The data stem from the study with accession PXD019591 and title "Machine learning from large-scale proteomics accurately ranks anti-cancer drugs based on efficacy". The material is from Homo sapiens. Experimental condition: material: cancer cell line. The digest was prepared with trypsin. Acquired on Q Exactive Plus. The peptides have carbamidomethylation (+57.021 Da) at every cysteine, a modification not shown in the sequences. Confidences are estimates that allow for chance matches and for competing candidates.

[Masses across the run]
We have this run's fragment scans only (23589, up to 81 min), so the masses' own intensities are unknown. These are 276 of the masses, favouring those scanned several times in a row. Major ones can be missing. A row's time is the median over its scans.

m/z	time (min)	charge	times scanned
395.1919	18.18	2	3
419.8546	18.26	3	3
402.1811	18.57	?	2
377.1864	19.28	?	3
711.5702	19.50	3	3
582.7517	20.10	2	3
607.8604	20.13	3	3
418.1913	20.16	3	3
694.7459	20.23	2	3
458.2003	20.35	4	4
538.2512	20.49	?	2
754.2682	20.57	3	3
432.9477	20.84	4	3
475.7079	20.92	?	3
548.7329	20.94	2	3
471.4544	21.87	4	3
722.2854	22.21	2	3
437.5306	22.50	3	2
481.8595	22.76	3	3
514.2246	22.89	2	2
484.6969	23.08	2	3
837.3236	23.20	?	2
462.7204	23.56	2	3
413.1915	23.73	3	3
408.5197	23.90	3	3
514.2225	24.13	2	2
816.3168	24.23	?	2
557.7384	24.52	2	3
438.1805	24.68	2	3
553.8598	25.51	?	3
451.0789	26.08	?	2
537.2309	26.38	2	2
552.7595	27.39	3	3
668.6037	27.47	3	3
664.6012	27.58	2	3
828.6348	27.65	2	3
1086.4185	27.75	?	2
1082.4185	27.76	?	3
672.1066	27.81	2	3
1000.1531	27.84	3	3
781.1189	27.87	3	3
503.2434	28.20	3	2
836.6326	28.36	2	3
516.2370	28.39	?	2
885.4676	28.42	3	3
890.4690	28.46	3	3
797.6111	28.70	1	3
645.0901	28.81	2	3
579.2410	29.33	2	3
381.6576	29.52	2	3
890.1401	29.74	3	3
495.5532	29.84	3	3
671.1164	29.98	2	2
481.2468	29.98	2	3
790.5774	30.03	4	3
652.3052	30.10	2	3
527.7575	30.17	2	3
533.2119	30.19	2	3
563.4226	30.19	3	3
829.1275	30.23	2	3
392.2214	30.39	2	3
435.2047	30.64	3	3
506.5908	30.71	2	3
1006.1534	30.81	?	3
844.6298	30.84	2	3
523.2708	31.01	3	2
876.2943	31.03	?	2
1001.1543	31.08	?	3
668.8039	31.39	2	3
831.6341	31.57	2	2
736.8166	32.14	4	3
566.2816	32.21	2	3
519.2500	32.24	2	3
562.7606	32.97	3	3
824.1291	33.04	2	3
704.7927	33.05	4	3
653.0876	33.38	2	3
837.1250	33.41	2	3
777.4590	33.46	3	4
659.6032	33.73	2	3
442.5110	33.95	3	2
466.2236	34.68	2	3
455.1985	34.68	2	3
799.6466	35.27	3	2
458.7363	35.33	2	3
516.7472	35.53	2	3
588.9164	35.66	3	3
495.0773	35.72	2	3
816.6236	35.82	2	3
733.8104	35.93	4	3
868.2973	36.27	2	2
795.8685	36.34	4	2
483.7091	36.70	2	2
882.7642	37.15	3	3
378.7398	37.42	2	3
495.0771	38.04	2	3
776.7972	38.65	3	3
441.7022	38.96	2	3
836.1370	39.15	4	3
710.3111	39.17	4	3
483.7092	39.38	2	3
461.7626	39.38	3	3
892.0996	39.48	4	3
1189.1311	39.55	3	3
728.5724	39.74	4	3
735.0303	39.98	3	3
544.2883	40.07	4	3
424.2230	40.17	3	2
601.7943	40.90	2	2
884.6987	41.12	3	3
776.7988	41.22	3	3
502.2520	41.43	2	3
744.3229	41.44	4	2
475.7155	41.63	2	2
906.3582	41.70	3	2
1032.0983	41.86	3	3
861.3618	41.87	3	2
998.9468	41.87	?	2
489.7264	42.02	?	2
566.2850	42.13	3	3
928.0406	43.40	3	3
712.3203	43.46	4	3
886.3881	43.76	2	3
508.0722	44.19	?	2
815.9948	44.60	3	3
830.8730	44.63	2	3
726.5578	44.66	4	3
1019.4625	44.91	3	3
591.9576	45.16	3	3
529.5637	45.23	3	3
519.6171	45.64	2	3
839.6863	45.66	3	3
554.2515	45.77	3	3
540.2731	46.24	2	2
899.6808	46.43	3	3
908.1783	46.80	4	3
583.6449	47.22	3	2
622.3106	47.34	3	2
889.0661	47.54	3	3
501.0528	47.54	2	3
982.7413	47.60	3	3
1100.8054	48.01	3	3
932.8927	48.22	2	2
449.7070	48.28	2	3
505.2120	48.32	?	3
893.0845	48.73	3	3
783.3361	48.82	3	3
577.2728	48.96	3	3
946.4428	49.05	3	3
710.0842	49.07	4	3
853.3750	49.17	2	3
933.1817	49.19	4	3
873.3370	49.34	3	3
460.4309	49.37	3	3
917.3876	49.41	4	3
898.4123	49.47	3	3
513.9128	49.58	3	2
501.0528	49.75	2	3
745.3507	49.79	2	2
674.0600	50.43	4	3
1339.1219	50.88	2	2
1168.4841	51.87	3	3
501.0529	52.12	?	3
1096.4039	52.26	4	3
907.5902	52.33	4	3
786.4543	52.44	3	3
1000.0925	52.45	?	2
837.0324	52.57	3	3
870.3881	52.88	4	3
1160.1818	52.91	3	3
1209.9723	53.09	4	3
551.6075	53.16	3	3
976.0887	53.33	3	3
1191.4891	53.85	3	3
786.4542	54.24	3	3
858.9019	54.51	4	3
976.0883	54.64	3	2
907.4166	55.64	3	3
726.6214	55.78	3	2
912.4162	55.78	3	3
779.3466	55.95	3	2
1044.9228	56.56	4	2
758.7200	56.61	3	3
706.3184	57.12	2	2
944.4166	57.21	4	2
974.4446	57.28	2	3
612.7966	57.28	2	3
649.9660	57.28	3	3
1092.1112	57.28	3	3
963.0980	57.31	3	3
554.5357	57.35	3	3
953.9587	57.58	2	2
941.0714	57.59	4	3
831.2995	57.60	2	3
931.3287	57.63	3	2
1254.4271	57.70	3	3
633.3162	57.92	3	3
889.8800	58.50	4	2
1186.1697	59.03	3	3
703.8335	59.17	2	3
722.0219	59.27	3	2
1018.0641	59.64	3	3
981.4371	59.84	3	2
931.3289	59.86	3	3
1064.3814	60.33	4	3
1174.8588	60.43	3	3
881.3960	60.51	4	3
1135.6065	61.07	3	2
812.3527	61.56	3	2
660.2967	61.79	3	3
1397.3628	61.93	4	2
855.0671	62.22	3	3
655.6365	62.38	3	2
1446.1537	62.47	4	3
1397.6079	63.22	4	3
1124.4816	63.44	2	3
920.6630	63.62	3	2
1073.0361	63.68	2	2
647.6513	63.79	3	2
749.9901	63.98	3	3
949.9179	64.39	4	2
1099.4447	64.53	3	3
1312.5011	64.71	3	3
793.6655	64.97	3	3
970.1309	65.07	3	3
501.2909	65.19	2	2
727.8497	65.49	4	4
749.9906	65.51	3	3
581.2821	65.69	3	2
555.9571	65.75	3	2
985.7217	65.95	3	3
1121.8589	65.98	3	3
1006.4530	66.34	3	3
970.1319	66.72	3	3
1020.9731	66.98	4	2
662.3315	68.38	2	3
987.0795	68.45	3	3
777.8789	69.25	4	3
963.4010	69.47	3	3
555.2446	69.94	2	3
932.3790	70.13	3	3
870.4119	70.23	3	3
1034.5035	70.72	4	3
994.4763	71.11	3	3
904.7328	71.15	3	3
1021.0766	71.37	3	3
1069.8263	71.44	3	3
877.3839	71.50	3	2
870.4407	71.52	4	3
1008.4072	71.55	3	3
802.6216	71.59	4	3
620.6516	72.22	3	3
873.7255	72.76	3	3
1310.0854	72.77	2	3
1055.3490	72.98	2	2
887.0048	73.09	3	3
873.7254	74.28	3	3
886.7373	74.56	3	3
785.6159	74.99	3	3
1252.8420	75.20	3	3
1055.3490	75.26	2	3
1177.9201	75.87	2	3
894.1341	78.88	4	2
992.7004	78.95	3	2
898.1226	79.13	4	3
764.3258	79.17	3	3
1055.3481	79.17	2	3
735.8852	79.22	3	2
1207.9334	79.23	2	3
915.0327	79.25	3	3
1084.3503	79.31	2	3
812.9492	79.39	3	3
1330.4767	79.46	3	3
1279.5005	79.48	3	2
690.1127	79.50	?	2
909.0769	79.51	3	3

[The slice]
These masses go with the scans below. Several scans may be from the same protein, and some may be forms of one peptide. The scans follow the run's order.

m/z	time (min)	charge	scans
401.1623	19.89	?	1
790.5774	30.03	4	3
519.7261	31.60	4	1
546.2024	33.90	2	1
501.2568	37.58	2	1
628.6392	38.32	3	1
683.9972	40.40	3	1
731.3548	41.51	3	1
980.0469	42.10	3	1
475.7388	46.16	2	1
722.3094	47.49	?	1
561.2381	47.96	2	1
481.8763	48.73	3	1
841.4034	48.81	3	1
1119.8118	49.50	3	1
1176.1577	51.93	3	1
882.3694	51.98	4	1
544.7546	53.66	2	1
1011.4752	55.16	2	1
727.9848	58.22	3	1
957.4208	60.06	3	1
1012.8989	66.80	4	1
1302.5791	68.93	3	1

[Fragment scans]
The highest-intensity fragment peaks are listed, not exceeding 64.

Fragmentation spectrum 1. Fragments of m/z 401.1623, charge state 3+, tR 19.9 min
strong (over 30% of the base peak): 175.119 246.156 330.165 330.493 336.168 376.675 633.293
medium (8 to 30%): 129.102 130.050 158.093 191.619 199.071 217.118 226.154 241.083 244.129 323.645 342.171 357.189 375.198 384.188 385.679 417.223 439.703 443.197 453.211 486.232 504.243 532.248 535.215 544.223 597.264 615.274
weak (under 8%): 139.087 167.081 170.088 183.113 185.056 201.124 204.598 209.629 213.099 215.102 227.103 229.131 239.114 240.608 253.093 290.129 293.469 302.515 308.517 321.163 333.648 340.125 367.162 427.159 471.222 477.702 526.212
Interpreted peaks: {"158.093": "y1-NH3", "175.119": "y1", "227.103": "b2-NH3", "229.131": "y2-NH3", "244.129": "b2", "246.156": "y2", "357.189": "y3-H2O", "375.198": "y3", "384.188": "b4-H3PO4", "471.222": "b5-H3PO4", "486.232": "y4-H2O", "504.243": "y4", "615.274": "y5-H2O"}
Proposed sequence: KDS(+79.97)ASEEEAR
Confidence: low, 60%
Could also be: KDSAS(+79.97)EEEAR (low, 40%)

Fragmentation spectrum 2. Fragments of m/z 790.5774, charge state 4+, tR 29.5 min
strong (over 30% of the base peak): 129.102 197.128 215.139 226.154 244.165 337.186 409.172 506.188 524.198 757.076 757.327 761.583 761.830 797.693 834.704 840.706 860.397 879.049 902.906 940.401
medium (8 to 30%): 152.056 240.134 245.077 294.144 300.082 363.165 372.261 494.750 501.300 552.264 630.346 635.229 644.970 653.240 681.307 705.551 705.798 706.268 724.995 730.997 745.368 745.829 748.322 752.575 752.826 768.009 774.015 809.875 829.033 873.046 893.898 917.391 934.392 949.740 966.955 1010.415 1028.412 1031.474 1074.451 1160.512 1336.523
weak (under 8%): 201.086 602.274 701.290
Interpreted peaks: nothing assigned
Proposed sequence: not identified

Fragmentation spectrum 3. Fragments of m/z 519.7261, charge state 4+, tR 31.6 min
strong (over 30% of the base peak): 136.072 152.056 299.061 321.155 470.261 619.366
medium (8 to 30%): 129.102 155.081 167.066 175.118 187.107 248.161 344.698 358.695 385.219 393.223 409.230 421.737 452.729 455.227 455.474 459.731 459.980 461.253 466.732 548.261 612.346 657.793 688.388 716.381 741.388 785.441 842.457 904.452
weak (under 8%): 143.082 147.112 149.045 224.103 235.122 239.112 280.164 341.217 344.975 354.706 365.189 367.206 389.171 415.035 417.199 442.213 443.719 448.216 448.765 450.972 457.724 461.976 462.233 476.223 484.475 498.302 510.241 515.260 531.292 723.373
Interpreted peaks: {"129.102": "y1-H2O", "147.112": "y1", "248.161": "y2", "367.206": "y3-H2O", "385.219": "y3", "443.719": "y7-H2O(2+)", "452.729": "y7(2+)", "498.302": "y4", "612.346": "y5", "723.373": "y6-H2O", "741.388": "y6", "904.452": "y7"}
Proposed sequence: TS(+79.97)S(+79.97)KHKEDVYENLHTK
Confidence: low, 40%
Could also be: T(+79.97)S(+79.97)SKHKEDVYENLHTK (very low, 25%); T(+79.97)SS(+79.97)KHKEDVYENLHTK (very low, 20%)

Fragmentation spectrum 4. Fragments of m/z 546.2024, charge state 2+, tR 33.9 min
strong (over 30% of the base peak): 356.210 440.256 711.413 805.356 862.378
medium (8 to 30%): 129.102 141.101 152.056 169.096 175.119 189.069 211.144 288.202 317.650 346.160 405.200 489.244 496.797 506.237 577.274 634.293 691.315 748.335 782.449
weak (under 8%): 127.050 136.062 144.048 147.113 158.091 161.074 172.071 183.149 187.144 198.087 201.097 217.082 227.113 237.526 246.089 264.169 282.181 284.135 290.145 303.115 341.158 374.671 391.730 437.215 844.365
Interpreted peaks: {"158.091": "y1-NH3", "161.074": "a2", "172.071": "int(GGG)", "175.119": "y1", "189.069": "b2", "246.089": "b3", "290.145": "y2", "303.115": "b4", "317.650": "y6-H3PO4(2+)", "346.160": "y7-H3PO4(2+)", "374.671": "y8-H3PO4(2+)", "437.215": "y3", "506.237": "y4-H3PO4", "577.274": "y5-H3PO4", "634.293": "y6-H3PO4", "691.315": "y7-H3PO4", "748.335": "y8-H3PO4", "805.356": "y9-H3PO4", "862.378": "y10-H3PO4"}
Proposed sequence: MGGGGGAS(+79.97)FDR
Confidence: high, 99%

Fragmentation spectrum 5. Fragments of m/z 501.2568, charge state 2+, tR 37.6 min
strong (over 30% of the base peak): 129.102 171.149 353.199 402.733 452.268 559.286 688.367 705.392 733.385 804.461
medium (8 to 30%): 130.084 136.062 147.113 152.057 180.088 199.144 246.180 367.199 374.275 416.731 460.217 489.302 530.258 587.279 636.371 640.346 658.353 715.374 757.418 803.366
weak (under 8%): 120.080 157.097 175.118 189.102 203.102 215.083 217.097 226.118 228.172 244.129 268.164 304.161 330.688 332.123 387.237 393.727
Interpreted peaks: {"120.080": "immonium F", "129.102": "y1-H2O", "130.084": "y1-NH3", "147.113": "y1", "171.149": "a2", "199.144": "b2", "228.172": "y2-H2O", "244.129": "int(DK)", "246.180": "y2", "268.164": "b3-H3PO4", "353.199": "y6-H3PO4(2+)", "374.275": "y3", "402.733": "y7-H3PO4(2+)", "452.268": "prec-H3PO4(2+)", "489.302": "y4", "530.258": "b5-H3PO4", "636.371": "y5", "658.353": "b6-H3PO4", "705.392": "y6-H3PO4", "757.418": "b7-H3PO4", "803.366": "y6", "804.461": "y7-H3PO4"}
Proposed sequence: VVS(+79.97)FDKVK
Confidence: high, 99%

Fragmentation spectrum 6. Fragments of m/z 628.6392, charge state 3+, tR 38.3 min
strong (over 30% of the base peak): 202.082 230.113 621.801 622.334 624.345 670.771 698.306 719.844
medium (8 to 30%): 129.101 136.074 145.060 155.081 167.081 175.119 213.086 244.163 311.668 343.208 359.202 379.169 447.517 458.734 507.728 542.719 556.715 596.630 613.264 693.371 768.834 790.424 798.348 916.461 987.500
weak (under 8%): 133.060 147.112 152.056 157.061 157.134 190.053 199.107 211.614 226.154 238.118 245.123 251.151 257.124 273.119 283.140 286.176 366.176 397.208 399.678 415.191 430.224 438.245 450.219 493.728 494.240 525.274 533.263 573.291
Interpreted peaks: {"129.101": "y1-H2O", "145.060": "b2", "147.112": "y1", "202.082": "b3", "226.154": "y2-H2O", "244.163": "y2", "245.123": "a4", "257.124": "int(GAQ)", "273.119": "b4", "286.176": "int(TLA)", "311.668": "y6(2+)", "379.169": "int(PSGH)", "430.224": "y9-H3PO4(2+)", "438.245": "y4", "458.734": "y10-H3PO4(2+)", "507.728": "y10(2+)", "525.274": "y5", "622.334": "y6", "693.371": "y7", "790.424": "y8", "916.461": "y10-H3PO4", "987.500": "y11-H3PO4"}
Proposed sequence: SGGAQTLALAGS(+79.97)PAPSGHPK
Confidence: high, 99%

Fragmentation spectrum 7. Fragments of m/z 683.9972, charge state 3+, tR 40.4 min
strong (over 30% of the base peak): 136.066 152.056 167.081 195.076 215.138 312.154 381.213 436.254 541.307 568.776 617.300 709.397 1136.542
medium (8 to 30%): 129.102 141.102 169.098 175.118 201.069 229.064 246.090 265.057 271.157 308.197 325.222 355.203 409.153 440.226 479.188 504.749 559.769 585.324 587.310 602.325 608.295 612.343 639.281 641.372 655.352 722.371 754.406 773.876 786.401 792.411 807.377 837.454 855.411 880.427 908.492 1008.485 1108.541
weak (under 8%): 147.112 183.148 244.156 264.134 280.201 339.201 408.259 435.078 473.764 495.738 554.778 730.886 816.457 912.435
Interpreted peaks: nothing assigned
Proposed sequence: no reliable match

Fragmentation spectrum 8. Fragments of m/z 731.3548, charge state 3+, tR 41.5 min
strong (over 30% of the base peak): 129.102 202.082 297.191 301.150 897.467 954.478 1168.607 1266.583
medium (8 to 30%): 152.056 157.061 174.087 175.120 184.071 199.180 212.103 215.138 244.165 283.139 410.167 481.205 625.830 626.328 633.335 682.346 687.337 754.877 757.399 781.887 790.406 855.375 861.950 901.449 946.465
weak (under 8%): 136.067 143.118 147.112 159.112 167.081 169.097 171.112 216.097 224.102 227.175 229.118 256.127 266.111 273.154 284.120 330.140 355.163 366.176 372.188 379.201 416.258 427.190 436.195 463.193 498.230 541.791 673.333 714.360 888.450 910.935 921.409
Interpreted peaks: {"143.118": "int(VA-CO)", "169.097": "int(PA)", "171.112": "int(VA)", "174.087": "a2", "184.071": "b2-H2O", "202.082": "b2", "212.103": "int(NP)", "215.138": "y2", "216.097": "int(AGS)", "273.154": "a3", "283.139": "b3-H2O", "284.120": "b3-NH3", "297.191": "int(PAK)", "301.150": "b3", "330.140": "int(AGSN)", "355.163": "b4-NH3", "372.188": "b4", "379.201": "y7-H3PO4(2+)", "463.193": "y8-NH3(2+)", "498.230": "b6-H2O", "625.830": "b14(2+)", "626.328": "b14(2+) 13C", "757.399": "y7-H3PO4", "781.887": "y15(2+)", "855.375": "y7", "861.950": "y18-H3PO4(2+)", "901.449": "y9-H3PO4", "910.935": "y18(2+)", "1168.607": "y12-H3PO4", "1266.583": "y12"}
Proposed sequence: NSVAGSNPAKPGLGSPGRYS(+79.97)PV
Confidence: fairly high, 90%

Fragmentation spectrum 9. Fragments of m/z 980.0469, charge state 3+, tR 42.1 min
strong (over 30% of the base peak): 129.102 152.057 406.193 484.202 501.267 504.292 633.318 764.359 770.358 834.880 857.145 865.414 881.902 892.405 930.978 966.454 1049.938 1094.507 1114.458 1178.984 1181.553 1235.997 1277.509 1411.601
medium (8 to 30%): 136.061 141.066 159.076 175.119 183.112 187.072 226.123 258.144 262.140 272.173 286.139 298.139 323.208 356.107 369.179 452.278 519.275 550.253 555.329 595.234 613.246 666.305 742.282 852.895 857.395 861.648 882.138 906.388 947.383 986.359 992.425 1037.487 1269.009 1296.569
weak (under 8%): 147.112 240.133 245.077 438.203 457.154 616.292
Interpreted peaks: {"129.102": "y1-H2O", "147.112": "y1", "159.076": "a2", "187.072": "b2", "245.077": "int(DE)", "258.144": "a3", "262.140": "y2", "286.139": "b3", "369.179": "b4-H3PO4", "406.193": "y4", "484.202": "b5-H3PO4", "501.267": "y5-H2O", "519.275": "y5", "613.246": "b6-H3PO4", "616.292": "y6-NH3", "633.318": "y6", "742.282": "b7-H3PO4", "764.359": "y7", "770.358": "y15(2+)", "834.880": "y16(2+)", "865.414": "y8", "947.383": "prec-H3PO4(3+)", "966.454": "y9", "986.359": "b9-H3PO4", "992.425": "y19(2+)", "1037.487": "y10", "1049.938": "y20(2+)", "1094.507": "y11", "1114.458": "y21(2+)", "1178.984": "y22(2+)", "1181.553": "y12", "1296.569": "y13", "1411.601": "y14"}
Proposed sequence: ADVT(+79.97)DEEDEADEKDDSGATTMNIGSDK
Confidence: high, 99%

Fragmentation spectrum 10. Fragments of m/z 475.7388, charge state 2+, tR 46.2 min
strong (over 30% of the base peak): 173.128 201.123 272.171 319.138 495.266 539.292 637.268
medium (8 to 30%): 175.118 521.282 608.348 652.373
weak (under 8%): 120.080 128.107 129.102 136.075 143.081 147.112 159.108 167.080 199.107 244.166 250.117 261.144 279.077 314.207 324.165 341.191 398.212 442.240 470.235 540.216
Interpreted peaks: {"173.128": "a2", "175.118": "y1", "199.107": "int(PT)", "201.123": "b2", "272.171": "y2", "314.207": "b3", "319.138": "y5(2+)", "341.191": "y3-H3PO4", "442.240": "y4-H3PO4", "539.292": "y5-H3PO4", "540.216": "y4", "637.268": "y5", "652.373": "y6-H3PO4"}
Proposed sequence: SLLPTS(+79.97)PR
Confidence: high, 98%

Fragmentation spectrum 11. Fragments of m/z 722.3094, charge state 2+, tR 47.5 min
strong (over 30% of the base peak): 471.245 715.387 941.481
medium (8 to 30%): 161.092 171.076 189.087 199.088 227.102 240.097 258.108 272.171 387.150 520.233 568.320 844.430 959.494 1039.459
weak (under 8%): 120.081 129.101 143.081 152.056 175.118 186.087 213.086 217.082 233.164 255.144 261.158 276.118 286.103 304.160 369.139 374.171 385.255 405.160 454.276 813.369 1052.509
Interpreted peaks: {"120.081": "immonium F", "161.092": "a2", "171.076": "b2-H2O", "175.118": "y1", "189.087": "b2", "217.082": "int(SE)", "227.102": "int(EP)", "255.144": "y2-NH3", "258.108": "b3-H2O", "272.171": "y2", "276.118": "b3", "374.171": "int(PEF)", "385.255": "y3", "387.150": "b4-H2O", "405.160": "b4", "454.276": "y4-H3PO4", "471.245": "y8-H3PO4(2+)", "520.233": "y8(2+)", "568.320": "y5-H3PO4", "715.387": "y6-H3PO4", "813.369": "y6", "844.430": "y7-H3PO4", "941.481": "y8-H3PO4", "1039.459": "y8"}
Proposed sequence: TSSEPEFNS(+79.97)LPR
Confidence: high, 99%

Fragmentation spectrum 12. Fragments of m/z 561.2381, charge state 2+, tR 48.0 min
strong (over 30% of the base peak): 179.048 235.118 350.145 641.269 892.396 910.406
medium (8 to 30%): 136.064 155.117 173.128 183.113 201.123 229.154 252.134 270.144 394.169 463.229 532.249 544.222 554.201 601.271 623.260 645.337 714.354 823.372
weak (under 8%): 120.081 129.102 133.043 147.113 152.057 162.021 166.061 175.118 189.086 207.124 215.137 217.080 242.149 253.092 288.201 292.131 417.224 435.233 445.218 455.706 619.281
Interpreted peaks: {"133.043": "immonium C(cam)", "173.128": "a2", "179.048": "y1", "183.113": "b2-H2O", "201.123": "b2", "207.124": "int(PH-CO)", "235.118": "int(PH)", "253.092": "int(HD)", "270.144": "b3-H3PO4", "292.131": "y2", "350.145": "int(PHD)", "455.706": "y8-H3PO4(2+)", "463.229": "int(IPHD)", "544.222": "y4", "623.260": "y5-H2O", "641.269": "y5", "823.372": "y7-H3PO4", "910.406": "y8-H3PO4"}
Proposed sequence: ISS(+79.97)IPHDLC
Confidence: fairly high, 95%

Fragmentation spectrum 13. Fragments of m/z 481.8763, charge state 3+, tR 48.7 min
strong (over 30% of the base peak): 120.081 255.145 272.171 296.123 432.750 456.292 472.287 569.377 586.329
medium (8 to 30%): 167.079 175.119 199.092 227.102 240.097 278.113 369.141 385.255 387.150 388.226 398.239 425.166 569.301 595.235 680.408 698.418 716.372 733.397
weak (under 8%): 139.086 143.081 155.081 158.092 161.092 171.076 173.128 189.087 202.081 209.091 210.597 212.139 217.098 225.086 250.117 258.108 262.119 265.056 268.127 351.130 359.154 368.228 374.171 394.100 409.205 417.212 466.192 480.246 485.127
The same neutral mass as scan 11, in a different charge state. A modification may sit on another residue here, which would move the fragments between the two sites. Shared peaks include that scan's b2, y1, y2 and y3.
Interpreted peaks: {"120.081": "immonium F", "158.092": "y1-NH3", "161.092": "a2", "171.076": "b2-H2O", "175.119": "y1", "189.087": "b2", "202.081": "int(NS)", "209.091": "int(EP-H2O)", "227.102": "int(EP)", "255.145": "y2-NH3", "258.108": "b3-H3PO4", "262.119": "int(FN)", "272.171": "y2", "368.228": "y3-NH3", "374.171": "int(PEF)", "385.255": "y3", "387.150": "b4-H3PO4", "394.100": "int(S(+79.97)EP)", "472.287": "y4", "480.246": "y8(2+)", "485.127": "b4", "569.301": "y5-NH3", "586.329": "y5", "716.372": "y6-NH3", "733.397": "y6"}
Proposed sequence: TSS(+79.97)EPEFNSLPR
Confidence: medium, 80%
Could also be: TS(+79.97)SEPEFNSLPR (very low, 10%); T(+79.97)SSEPEFNSLPR (very low, 5%)

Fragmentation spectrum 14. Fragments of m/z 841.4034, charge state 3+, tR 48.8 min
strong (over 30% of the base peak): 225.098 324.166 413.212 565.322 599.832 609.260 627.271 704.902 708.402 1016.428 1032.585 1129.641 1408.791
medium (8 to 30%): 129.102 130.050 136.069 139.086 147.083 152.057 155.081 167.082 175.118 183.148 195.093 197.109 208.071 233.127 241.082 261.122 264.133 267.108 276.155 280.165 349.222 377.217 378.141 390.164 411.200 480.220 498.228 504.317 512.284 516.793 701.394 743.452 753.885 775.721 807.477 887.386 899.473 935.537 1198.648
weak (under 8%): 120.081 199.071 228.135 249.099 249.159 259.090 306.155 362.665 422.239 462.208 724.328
Interpreted peaks: {"129.102": "y1-H2O", "225.098": "b2", "228.135": "int(QV)", "233.127": "int(PY-CO)", "249.099": "int(HE-H2O)", "261.122": "int(PY)", "267.108": "int(HE)", "276.155": "y2", "306.155": "b3-H2O", "324.166": "b3", "362.665": "b7(2+)", "378.141": "int(PIS(+79.97))", "390.164": "int(EPY)", "411.200": "b4", "413.212": "y3", "422.239": "int(PPQV)", "480.220": "b5-H2O", "498.228": "b5", "512.284": "y4", "516.793": "y9(2+)", "565.322": "y10(2+)", "599.832": "y11-H3PO4(2+)", "609.260": "b6-H2O", "627.271": "b6", "704.902": "y13-H3PO4(2+)", "708.402": "y6", "724.328": "b7", "753.885": "y13(2+)", "807.477": "y7", "887.386": "b8", "899.473": "y16-H3PO4(2+)", "935.537": "y8", "1016.428": "b9", "1032.585": "y9", "1129.641": "y10", "1198.648": "y11-H3PO4", "1408.791": "y13-H3PO4"}
Proposed sequence: SHVSSEPYEPIS(+79.97)PPQVPVVHEK
Confidence: high, 99%

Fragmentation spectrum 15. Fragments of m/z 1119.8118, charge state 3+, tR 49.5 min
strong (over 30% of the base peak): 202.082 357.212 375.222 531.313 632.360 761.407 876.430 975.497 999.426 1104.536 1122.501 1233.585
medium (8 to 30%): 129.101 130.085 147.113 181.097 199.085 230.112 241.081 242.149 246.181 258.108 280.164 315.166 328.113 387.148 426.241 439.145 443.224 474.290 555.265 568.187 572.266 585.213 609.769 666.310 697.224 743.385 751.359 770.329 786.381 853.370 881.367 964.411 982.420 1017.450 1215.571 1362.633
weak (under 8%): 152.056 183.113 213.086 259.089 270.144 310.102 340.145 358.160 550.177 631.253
Interpreted peaks: {"129.101": "y1-H2O", "130.085": "y1-NH3", "147.113": "y1", "202.082": "b2", "230.112": "int(TQ)", "242.149": "int(IQ)", "246.181": "y2", "258.108": "int(QE)", "315.166": "b3", "357.212": "y3-H2O", "358.160": "int(EEV)", "375.222": "y3", "387.148": "int(QEE)", "443.224": "b4", "474.290": "y4", "531.313": "y5", "572.266": "b5", "632.360": "y6", "761.407": "y7", "770.329": "b7-NH3", "876.430": "y8", "975.497": "y9", "1104.536": "y10", "1122.501": "y20-H3PO4(2+)", "1215.571": "y11-H2O", "1233.585": "y11", "1362.633": "y12"}
Proposed sequence: SNIQENTQTPTVQEES(+79.97)EEEEVDETGVEVK
Confidence: low, 50%
Could also be: SNIQENTQTPT(+79.97)VQEESEEEEVDETGVEVK (very low, 30%); SNIQENTQT(+79.97)PTVQEESEEEEVDETGVEVK (very low, 10%)

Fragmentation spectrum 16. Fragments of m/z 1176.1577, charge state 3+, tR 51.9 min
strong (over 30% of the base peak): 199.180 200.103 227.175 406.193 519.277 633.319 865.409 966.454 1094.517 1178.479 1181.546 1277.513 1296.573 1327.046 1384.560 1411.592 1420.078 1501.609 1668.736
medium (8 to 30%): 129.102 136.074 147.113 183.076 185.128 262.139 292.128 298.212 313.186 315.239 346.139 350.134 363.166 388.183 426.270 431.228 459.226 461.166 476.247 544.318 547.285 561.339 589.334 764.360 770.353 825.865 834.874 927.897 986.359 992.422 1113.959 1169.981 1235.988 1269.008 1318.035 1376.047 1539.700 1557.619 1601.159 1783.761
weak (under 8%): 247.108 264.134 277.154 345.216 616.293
Compared with scan 9, the neutral mass is about 588.33 Da heavier. Recurring here: that scan's y9, y11, y12, y13, y14, y15(2+), y16(2+) and y19(2+).
Interpreted peaks: {"129.102": "y1-H2O", "136.074": "immonium Y", "147.113": "y1", "185.128": "int(LA)", "199.180": "a2", "200.103": "int(AQ)", "227.175": "b2", "262.139": "y2", "264.134": "int(QY-CO)", "292.128": "int(QY)", "298.212": "b3", "313.186": "int(LAQ)", "350.134": "int(YAD)", "363.166": "int(AQY)", "388.183": "y4-H2O", "406.193": "y4", "426.270": "b4", "476.247": "int(LAQY)", "519.277": "y5", "561.339": "a5", "589.334": "b5", "616.293": "y6-NH3", "633.319": "y6", "764.360": "y7", "770.353": "y15(2+)", "825.865": "y16-H2O(2+)", "834.874": "y16(2+)", "865.409": "y8", "927.897": "y18(2+)", "966.454": "y9", "992.422": "y19(2+)", "1094.517": "y11", "1169.981": "y22-H2O(2+)", "1181.546": "y12", "1296.573": "y13", "1411.592": "y14", "1539.700": "y15", "1668.736": "y16", "1783.761": "y17"}
Proposed sequence: LLAQYADVT(+79.97)DEEDEADEKDDSGATTMNIGSDK
Confidence: high, 98%

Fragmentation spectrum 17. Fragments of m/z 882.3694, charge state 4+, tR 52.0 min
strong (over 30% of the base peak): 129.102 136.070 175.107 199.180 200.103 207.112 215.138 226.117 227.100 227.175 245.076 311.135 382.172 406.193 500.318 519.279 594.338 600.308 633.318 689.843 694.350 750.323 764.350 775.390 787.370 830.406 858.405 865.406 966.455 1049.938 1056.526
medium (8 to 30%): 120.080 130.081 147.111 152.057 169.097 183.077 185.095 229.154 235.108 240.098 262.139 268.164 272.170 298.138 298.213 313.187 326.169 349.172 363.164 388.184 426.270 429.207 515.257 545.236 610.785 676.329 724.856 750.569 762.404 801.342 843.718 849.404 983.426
The same neutral mass as scan 16, in a different charge state and at about the same time. The peaks in common include that scan's b4, y1, y2, y4, y5, y6, y8 and y9.
Interpreted peaks: {"129.102": "y1-H2O", "147.111": "y1", "199.180": "a2", "227.175": "b2", "262.139": "y2", "298.213": "b3", "313.187": "int(LAQ)", "349.172": "y3", "363.164": "int(AQY)", "388.184": "y4-H2O", "406.193": "y4", "426.270": "b4", "519.279": "y5", "633.318": "y6", "775.390": "b7", "865.406": "y8", "966.455": "y9", "983.426": "y19-H2O(2+)", "1049.938": "y20(2+)"}
Proposed sequence: LLAQYADVT(+79.97)DEEDEADEKDDSGATTMNIGSDK
Confidence: low, 60%
Could also be: LLAQYADVTDEEDEADEKDDS(+79.97)GATTMNIGSDK (very low, 30%)

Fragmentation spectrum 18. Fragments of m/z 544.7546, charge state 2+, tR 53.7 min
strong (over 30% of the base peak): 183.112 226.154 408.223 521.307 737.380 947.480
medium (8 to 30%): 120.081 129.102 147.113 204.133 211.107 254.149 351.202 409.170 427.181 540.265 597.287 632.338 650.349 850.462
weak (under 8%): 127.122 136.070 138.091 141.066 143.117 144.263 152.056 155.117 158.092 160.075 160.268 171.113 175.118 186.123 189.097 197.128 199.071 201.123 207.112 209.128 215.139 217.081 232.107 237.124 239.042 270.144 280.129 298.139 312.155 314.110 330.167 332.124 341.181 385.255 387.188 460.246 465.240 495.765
Interpreted peaks: {"120.081": "immonium F", "129.102": "y1-H2O", "141.066": "b2-H3PO4", "143.117": "int(IG-CO)", "147.113": "y1", "171.113": "int(IG)", "183.112": "int(LS-H2O)", "186.123": "y2-H2O", "199.071": "int(SE-H2O)", "201.123": "int(LS)", "204.133": "y2", "217.081": "int(SE)", "239.042": "b2", "254.149": "b3-H3PO4", "312.155": "int(LSE-H2O)", "330.167": "int(LSE)", "341.181": "b4-H3PO4", "351.202": "y3", "387.188": "int(SEIG)", "408.223": "y4", "460.246": "y9-H3PO4(2+)", "495.765": "prec-H3PO4(2+)", "521.307": "y5", "632.338": "y6-H2O", "650.349": "y6", "737.380": "y7", "850.462": "y8"}
Proposed sequence: AS(+79.97)LSEIGFGK
Confidence: high, 99%

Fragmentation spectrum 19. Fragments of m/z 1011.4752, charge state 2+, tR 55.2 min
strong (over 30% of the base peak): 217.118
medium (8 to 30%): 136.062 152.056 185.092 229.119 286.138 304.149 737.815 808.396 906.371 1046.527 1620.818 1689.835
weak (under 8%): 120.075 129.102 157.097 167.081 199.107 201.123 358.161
Interpreted peaks: {"157.097": "int(PS-CO)", "167.081": "int(PS-H2O)", "185.092": "int(PS)", "199.107": "y2-H2O", "201.123": "a2", "217.118": "y2", "229.119": "b2", "286.138": "y3-H2O", "304.149": "y3", "358.161": "b3", "737.815": "b14-H2O(2+)", "808.396": "b8-H3PO4", "906.371": "b8", "1620.818": "b16-H3PO4"}
Proposed sequence: VEEAS(+79.97)PGRPSSVDTLLSPT
Confidence: fairly high, 90%

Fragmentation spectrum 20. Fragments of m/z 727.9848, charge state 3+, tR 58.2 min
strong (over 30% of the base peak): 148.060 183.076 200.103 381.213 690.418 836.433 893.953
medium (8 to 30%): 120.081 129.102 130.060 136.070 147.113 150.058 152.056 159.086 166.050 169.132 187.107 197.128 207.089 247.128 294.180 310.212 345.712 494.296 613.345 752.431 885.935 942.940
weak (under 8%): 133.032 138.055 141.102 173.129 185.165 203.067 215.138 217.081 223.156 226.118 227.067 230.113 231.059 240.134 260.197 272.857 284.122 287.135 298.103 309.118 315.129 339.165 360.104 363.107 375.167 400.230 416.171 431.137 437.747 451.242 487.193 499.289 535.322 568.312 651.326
Interpreted peaks: {"120.081": "immonium F", "129.102": "y1-H2O", "147.113": "y1", "183.076": "b2-NH3", "200.103": "b2", "287.135": "a3", "294.180": "y2", "298.103": "b3-NH3", "310.212": "int(PVI)", "315.129": "b3", "345.712": "y6(2+)", "381.213": "y3", "494.296": "y4", "690.418": "y6", "942.940": "y17-H3PO4(2+)"}
Proposed sequence: AQDTISRGS(+79.97)DDS(+79.97)VPVISFK
Confidence: very low, 30%
Could also be: AQDTIS(+79.97)RGSDDS(+79.97)VPVISFK (very low, 25%); AQDT(+79.97)ISRGSDDS(+79.97)VPVISFK (very low, 15%); AQDTIS(+79.97)RGS(+79.97)DDSVPVISFK (very low, 10%); something unlisted (very low, 20%)

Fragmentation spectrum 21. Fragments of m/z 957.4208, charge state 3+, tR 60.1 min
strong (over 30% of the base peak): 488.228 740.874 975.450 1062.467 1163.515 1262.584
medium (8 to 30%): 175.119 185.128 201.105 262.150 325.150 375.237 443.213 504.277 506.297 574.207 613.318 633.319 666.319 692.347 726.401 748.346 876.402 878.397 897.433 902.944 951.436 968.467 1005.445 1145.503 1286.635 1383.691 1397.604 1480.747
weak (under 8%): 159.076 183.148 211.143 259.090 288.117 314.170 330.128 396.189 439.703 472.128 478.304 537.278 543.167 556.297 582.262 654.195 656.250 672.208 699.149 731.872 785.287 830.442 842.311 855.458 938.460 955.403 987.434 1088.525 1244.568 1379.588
Interpreted peaks: {"159.076": "int(TG)", "175.119": "y1", "185.128": "b2", "259.090": "int(EE)", "262.150": "y2", "288.117": "int(TGE)", "314.170": "b3", "330.128": "int(AEE)", "375.237": "y3", "443.213": "b4", "504.277": "y4", "556.297": "b5", "582.262": "y10(2+)", "613.318": "b6", "633.319": "y5", "726.401": "b7", "748.346": "y6", "876.402": "y7", "987.434": "y8-H2O", "1005.445": "y8", "1062.467": "y9", "1145.503": "y10-H2O", "1163.515": "y10", "1244.568": "y11-H2O", "1262.584": "y11", "1397.604": "b14-H3PO4"}
Proposed sequence: IAEEIGIEGS(+79.97)DDDALVTGEQDEELSR
Confidence: high, 99%

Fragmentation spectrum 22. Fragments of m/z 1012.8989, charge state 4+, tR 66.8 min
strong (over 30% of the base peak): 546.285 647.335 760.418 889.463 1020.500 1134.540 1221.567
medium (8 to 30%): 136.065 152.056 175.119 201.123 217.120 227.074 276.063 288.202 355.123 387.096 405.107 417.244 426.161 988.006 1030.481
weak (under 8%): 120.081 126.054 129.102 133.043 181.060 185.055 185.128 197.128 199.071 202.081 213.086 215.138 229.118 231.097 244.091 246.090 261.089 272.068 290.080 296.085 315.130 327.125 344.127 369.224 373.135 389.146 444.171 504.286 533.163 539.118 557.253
Interpreted peaks: {"133.043": "immonium C(cam)", "175.119": "y1", "185.128": "int(AL)", "197.128": "int(IT-H2O)", "201.123": "int(LS)", "202.081": "int(SN)", "213.086": "int(TE-H2O)", "215.138": "int(IT)", "229.118": "int(EV)", "231.097": "int(TE)", "244.091": "int(DQ)", "246.090": "int(NM)", "261.089": "int(EM)", "272.068": "int(EC-H2O)", "276.063": "int(CD)", "288.202": "y2", "290.080": "int(EC)", "315.130": "int(DQA)", "355.123": "b3-H2O", "373.135": "b3", "387.096": "int(ECD-H2O)", "389.146": "int(VEC)", "405.107": "int(ECD)", "417.244": "y3", "426.161": "b4-H2O", "444.171": "b4", "546.285": "y4", "557.253": "b5", "647.335": "y5", "760.418": "y6", "889.463": "y7", "1020.500": "y8", "1134.540": "y9", "1221.567": "y10"}
Proposed sequence: EDQALSKEEEMET(+79.97)ES(+79.97)DAEVECDLSNMEITEELR
Confidence: low, 40%
Could also be: EDQALS(+79.97)KEEEMETES(+79.97)DAEVECDLSNMEITEELR (very low, 30%); EDQALS(+79.97)KEEEMET(+79.97)ESDAEVECDLSNMEITEELR (very low, 15%)

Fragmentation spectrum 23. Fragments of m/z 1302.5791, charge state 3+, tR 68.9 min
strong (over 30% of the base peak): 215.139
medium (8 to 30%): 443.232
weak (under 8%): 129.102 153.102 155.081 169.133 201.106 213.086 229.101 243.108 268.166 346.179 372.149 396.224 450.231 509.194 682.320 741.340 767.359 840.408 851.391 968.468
Interpreted peaks: {"155.081": "int(PG)", "201.106": "int(PM-CO)", "215.139": "y2", "229.101": "int(PM)", "243.108": "b2", "268.166": "int(PGL)", "346.179": "y3", "372.149": "b3", "396.224": "int(PGLQ)", "443.232": "y4", "509.194": "b5-NH3", "682.320": "int(PPLQMD)", "767.359": "b7", "851.391": "b8-NH3"}
Proposed sequence: QNEPGLQTEDVQKPPLQMDNSVFLDDDS(+79.97)NQPMPV
Confidence: very low, 30%
Could also be: QNEPGLQTEDVQKPPLQMDNS(+79.97)VFLDDDSNQPMPV (very low, 25%); something unlisted (low, 45%)

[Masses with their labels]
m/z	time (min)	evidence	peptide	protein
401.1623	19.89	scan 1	KDS(+79.97)ASEEEAR (site uncertain)	LYAR
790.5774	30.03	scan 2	unknown	-
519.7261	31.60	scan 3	TS(+79.97)S(+79.97)KHKEDVYENLHTK (site uncertain)	PTPN6
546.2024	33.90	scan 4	MGGGGGAS(+79.97)FDR	HNRNPM
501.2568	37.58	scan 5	VVS(+79.97)FDKVK	SAFB
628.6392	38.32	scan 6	SGGAQTLALAGS(+79.97)PAPSGHPK	OGFR
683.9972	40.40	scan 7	unknown	-
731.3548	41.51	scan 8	NSVAGSNPAKPGLGSPGRYS(+79.97)PV	ANKLE2
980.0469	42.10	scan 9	ADVT(+79.97)DEEDEADEKDDSGATTMNIGSDK	CCDC43
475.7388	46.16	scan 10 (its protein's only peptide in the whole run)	SLLPTS(+79.97)PR	BRD8 (or a close relative) (rests on one peptide)
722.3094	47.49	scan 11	TSSEPEFNS(+79.97)LPR	PRAM1
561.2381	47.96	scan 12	ISS(+79.97)IPHDLC	STIM2
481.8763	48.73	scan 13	TSS(+79.97)EPEFNSLPR (site uncertain)	PRAM1
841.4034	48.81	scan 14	SHVSSEPYEPIS(+79.97)PPQVPVVHEK	NCOR1
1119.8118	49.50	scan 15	SNIQENTQTPTVQEES(+79.97)EEEEVDETGVEVK (site uncertain)	NACA
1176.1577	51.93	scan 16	LLAQYADVT(+79.97)DEEDEADEKDDSGATTMNIGSDK	CCDC43
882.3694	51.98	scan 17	LLAQYADVT(+79.97)DEEDEADEKDDSGATTMNIGSDK (site uncertain)	CCDC43
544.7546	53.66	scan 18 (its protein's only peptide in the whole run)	AS(+79.97)LSEIGFGK	CDK17 (rests on one peptide)
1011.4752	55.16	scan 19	VEEAS(+79.97)PGRPSSVDTLLSPT	HSF1
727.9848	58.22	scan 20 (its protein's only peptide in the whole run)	AQDTISRGS(+79.97)DDS(+79.97)VPVISFK (only a guess)	RPS6KC1, if the peptide is right (rests on one peptide)
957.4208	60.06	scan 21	IAEEIGIEGS(+79.97)DDDALVTGEQDEELSR	PAXBP1
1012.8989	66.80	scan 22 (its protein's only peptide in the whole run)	EDQALSKEEEMET(+79.97)ES(+79.97)DAEVECDLSNMEITEELR (site uncertain)	GEMIN8 (rests on one peptide)
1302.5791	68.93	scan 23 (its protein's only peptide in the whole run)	QNEPGLQTEDVQKPPLQMDNSVFLDDDS(+79.97)NQPMPV (only a guess)	C1orf174, if the peptide is right (rests on one peptide)

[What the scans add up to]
- Scans 9, 16 and 17: 2 peptides of Coiled-coil domain-containing protein 43 (CCDC43, Q96MW1). These scans cover residues 131-162 of its 224 residues.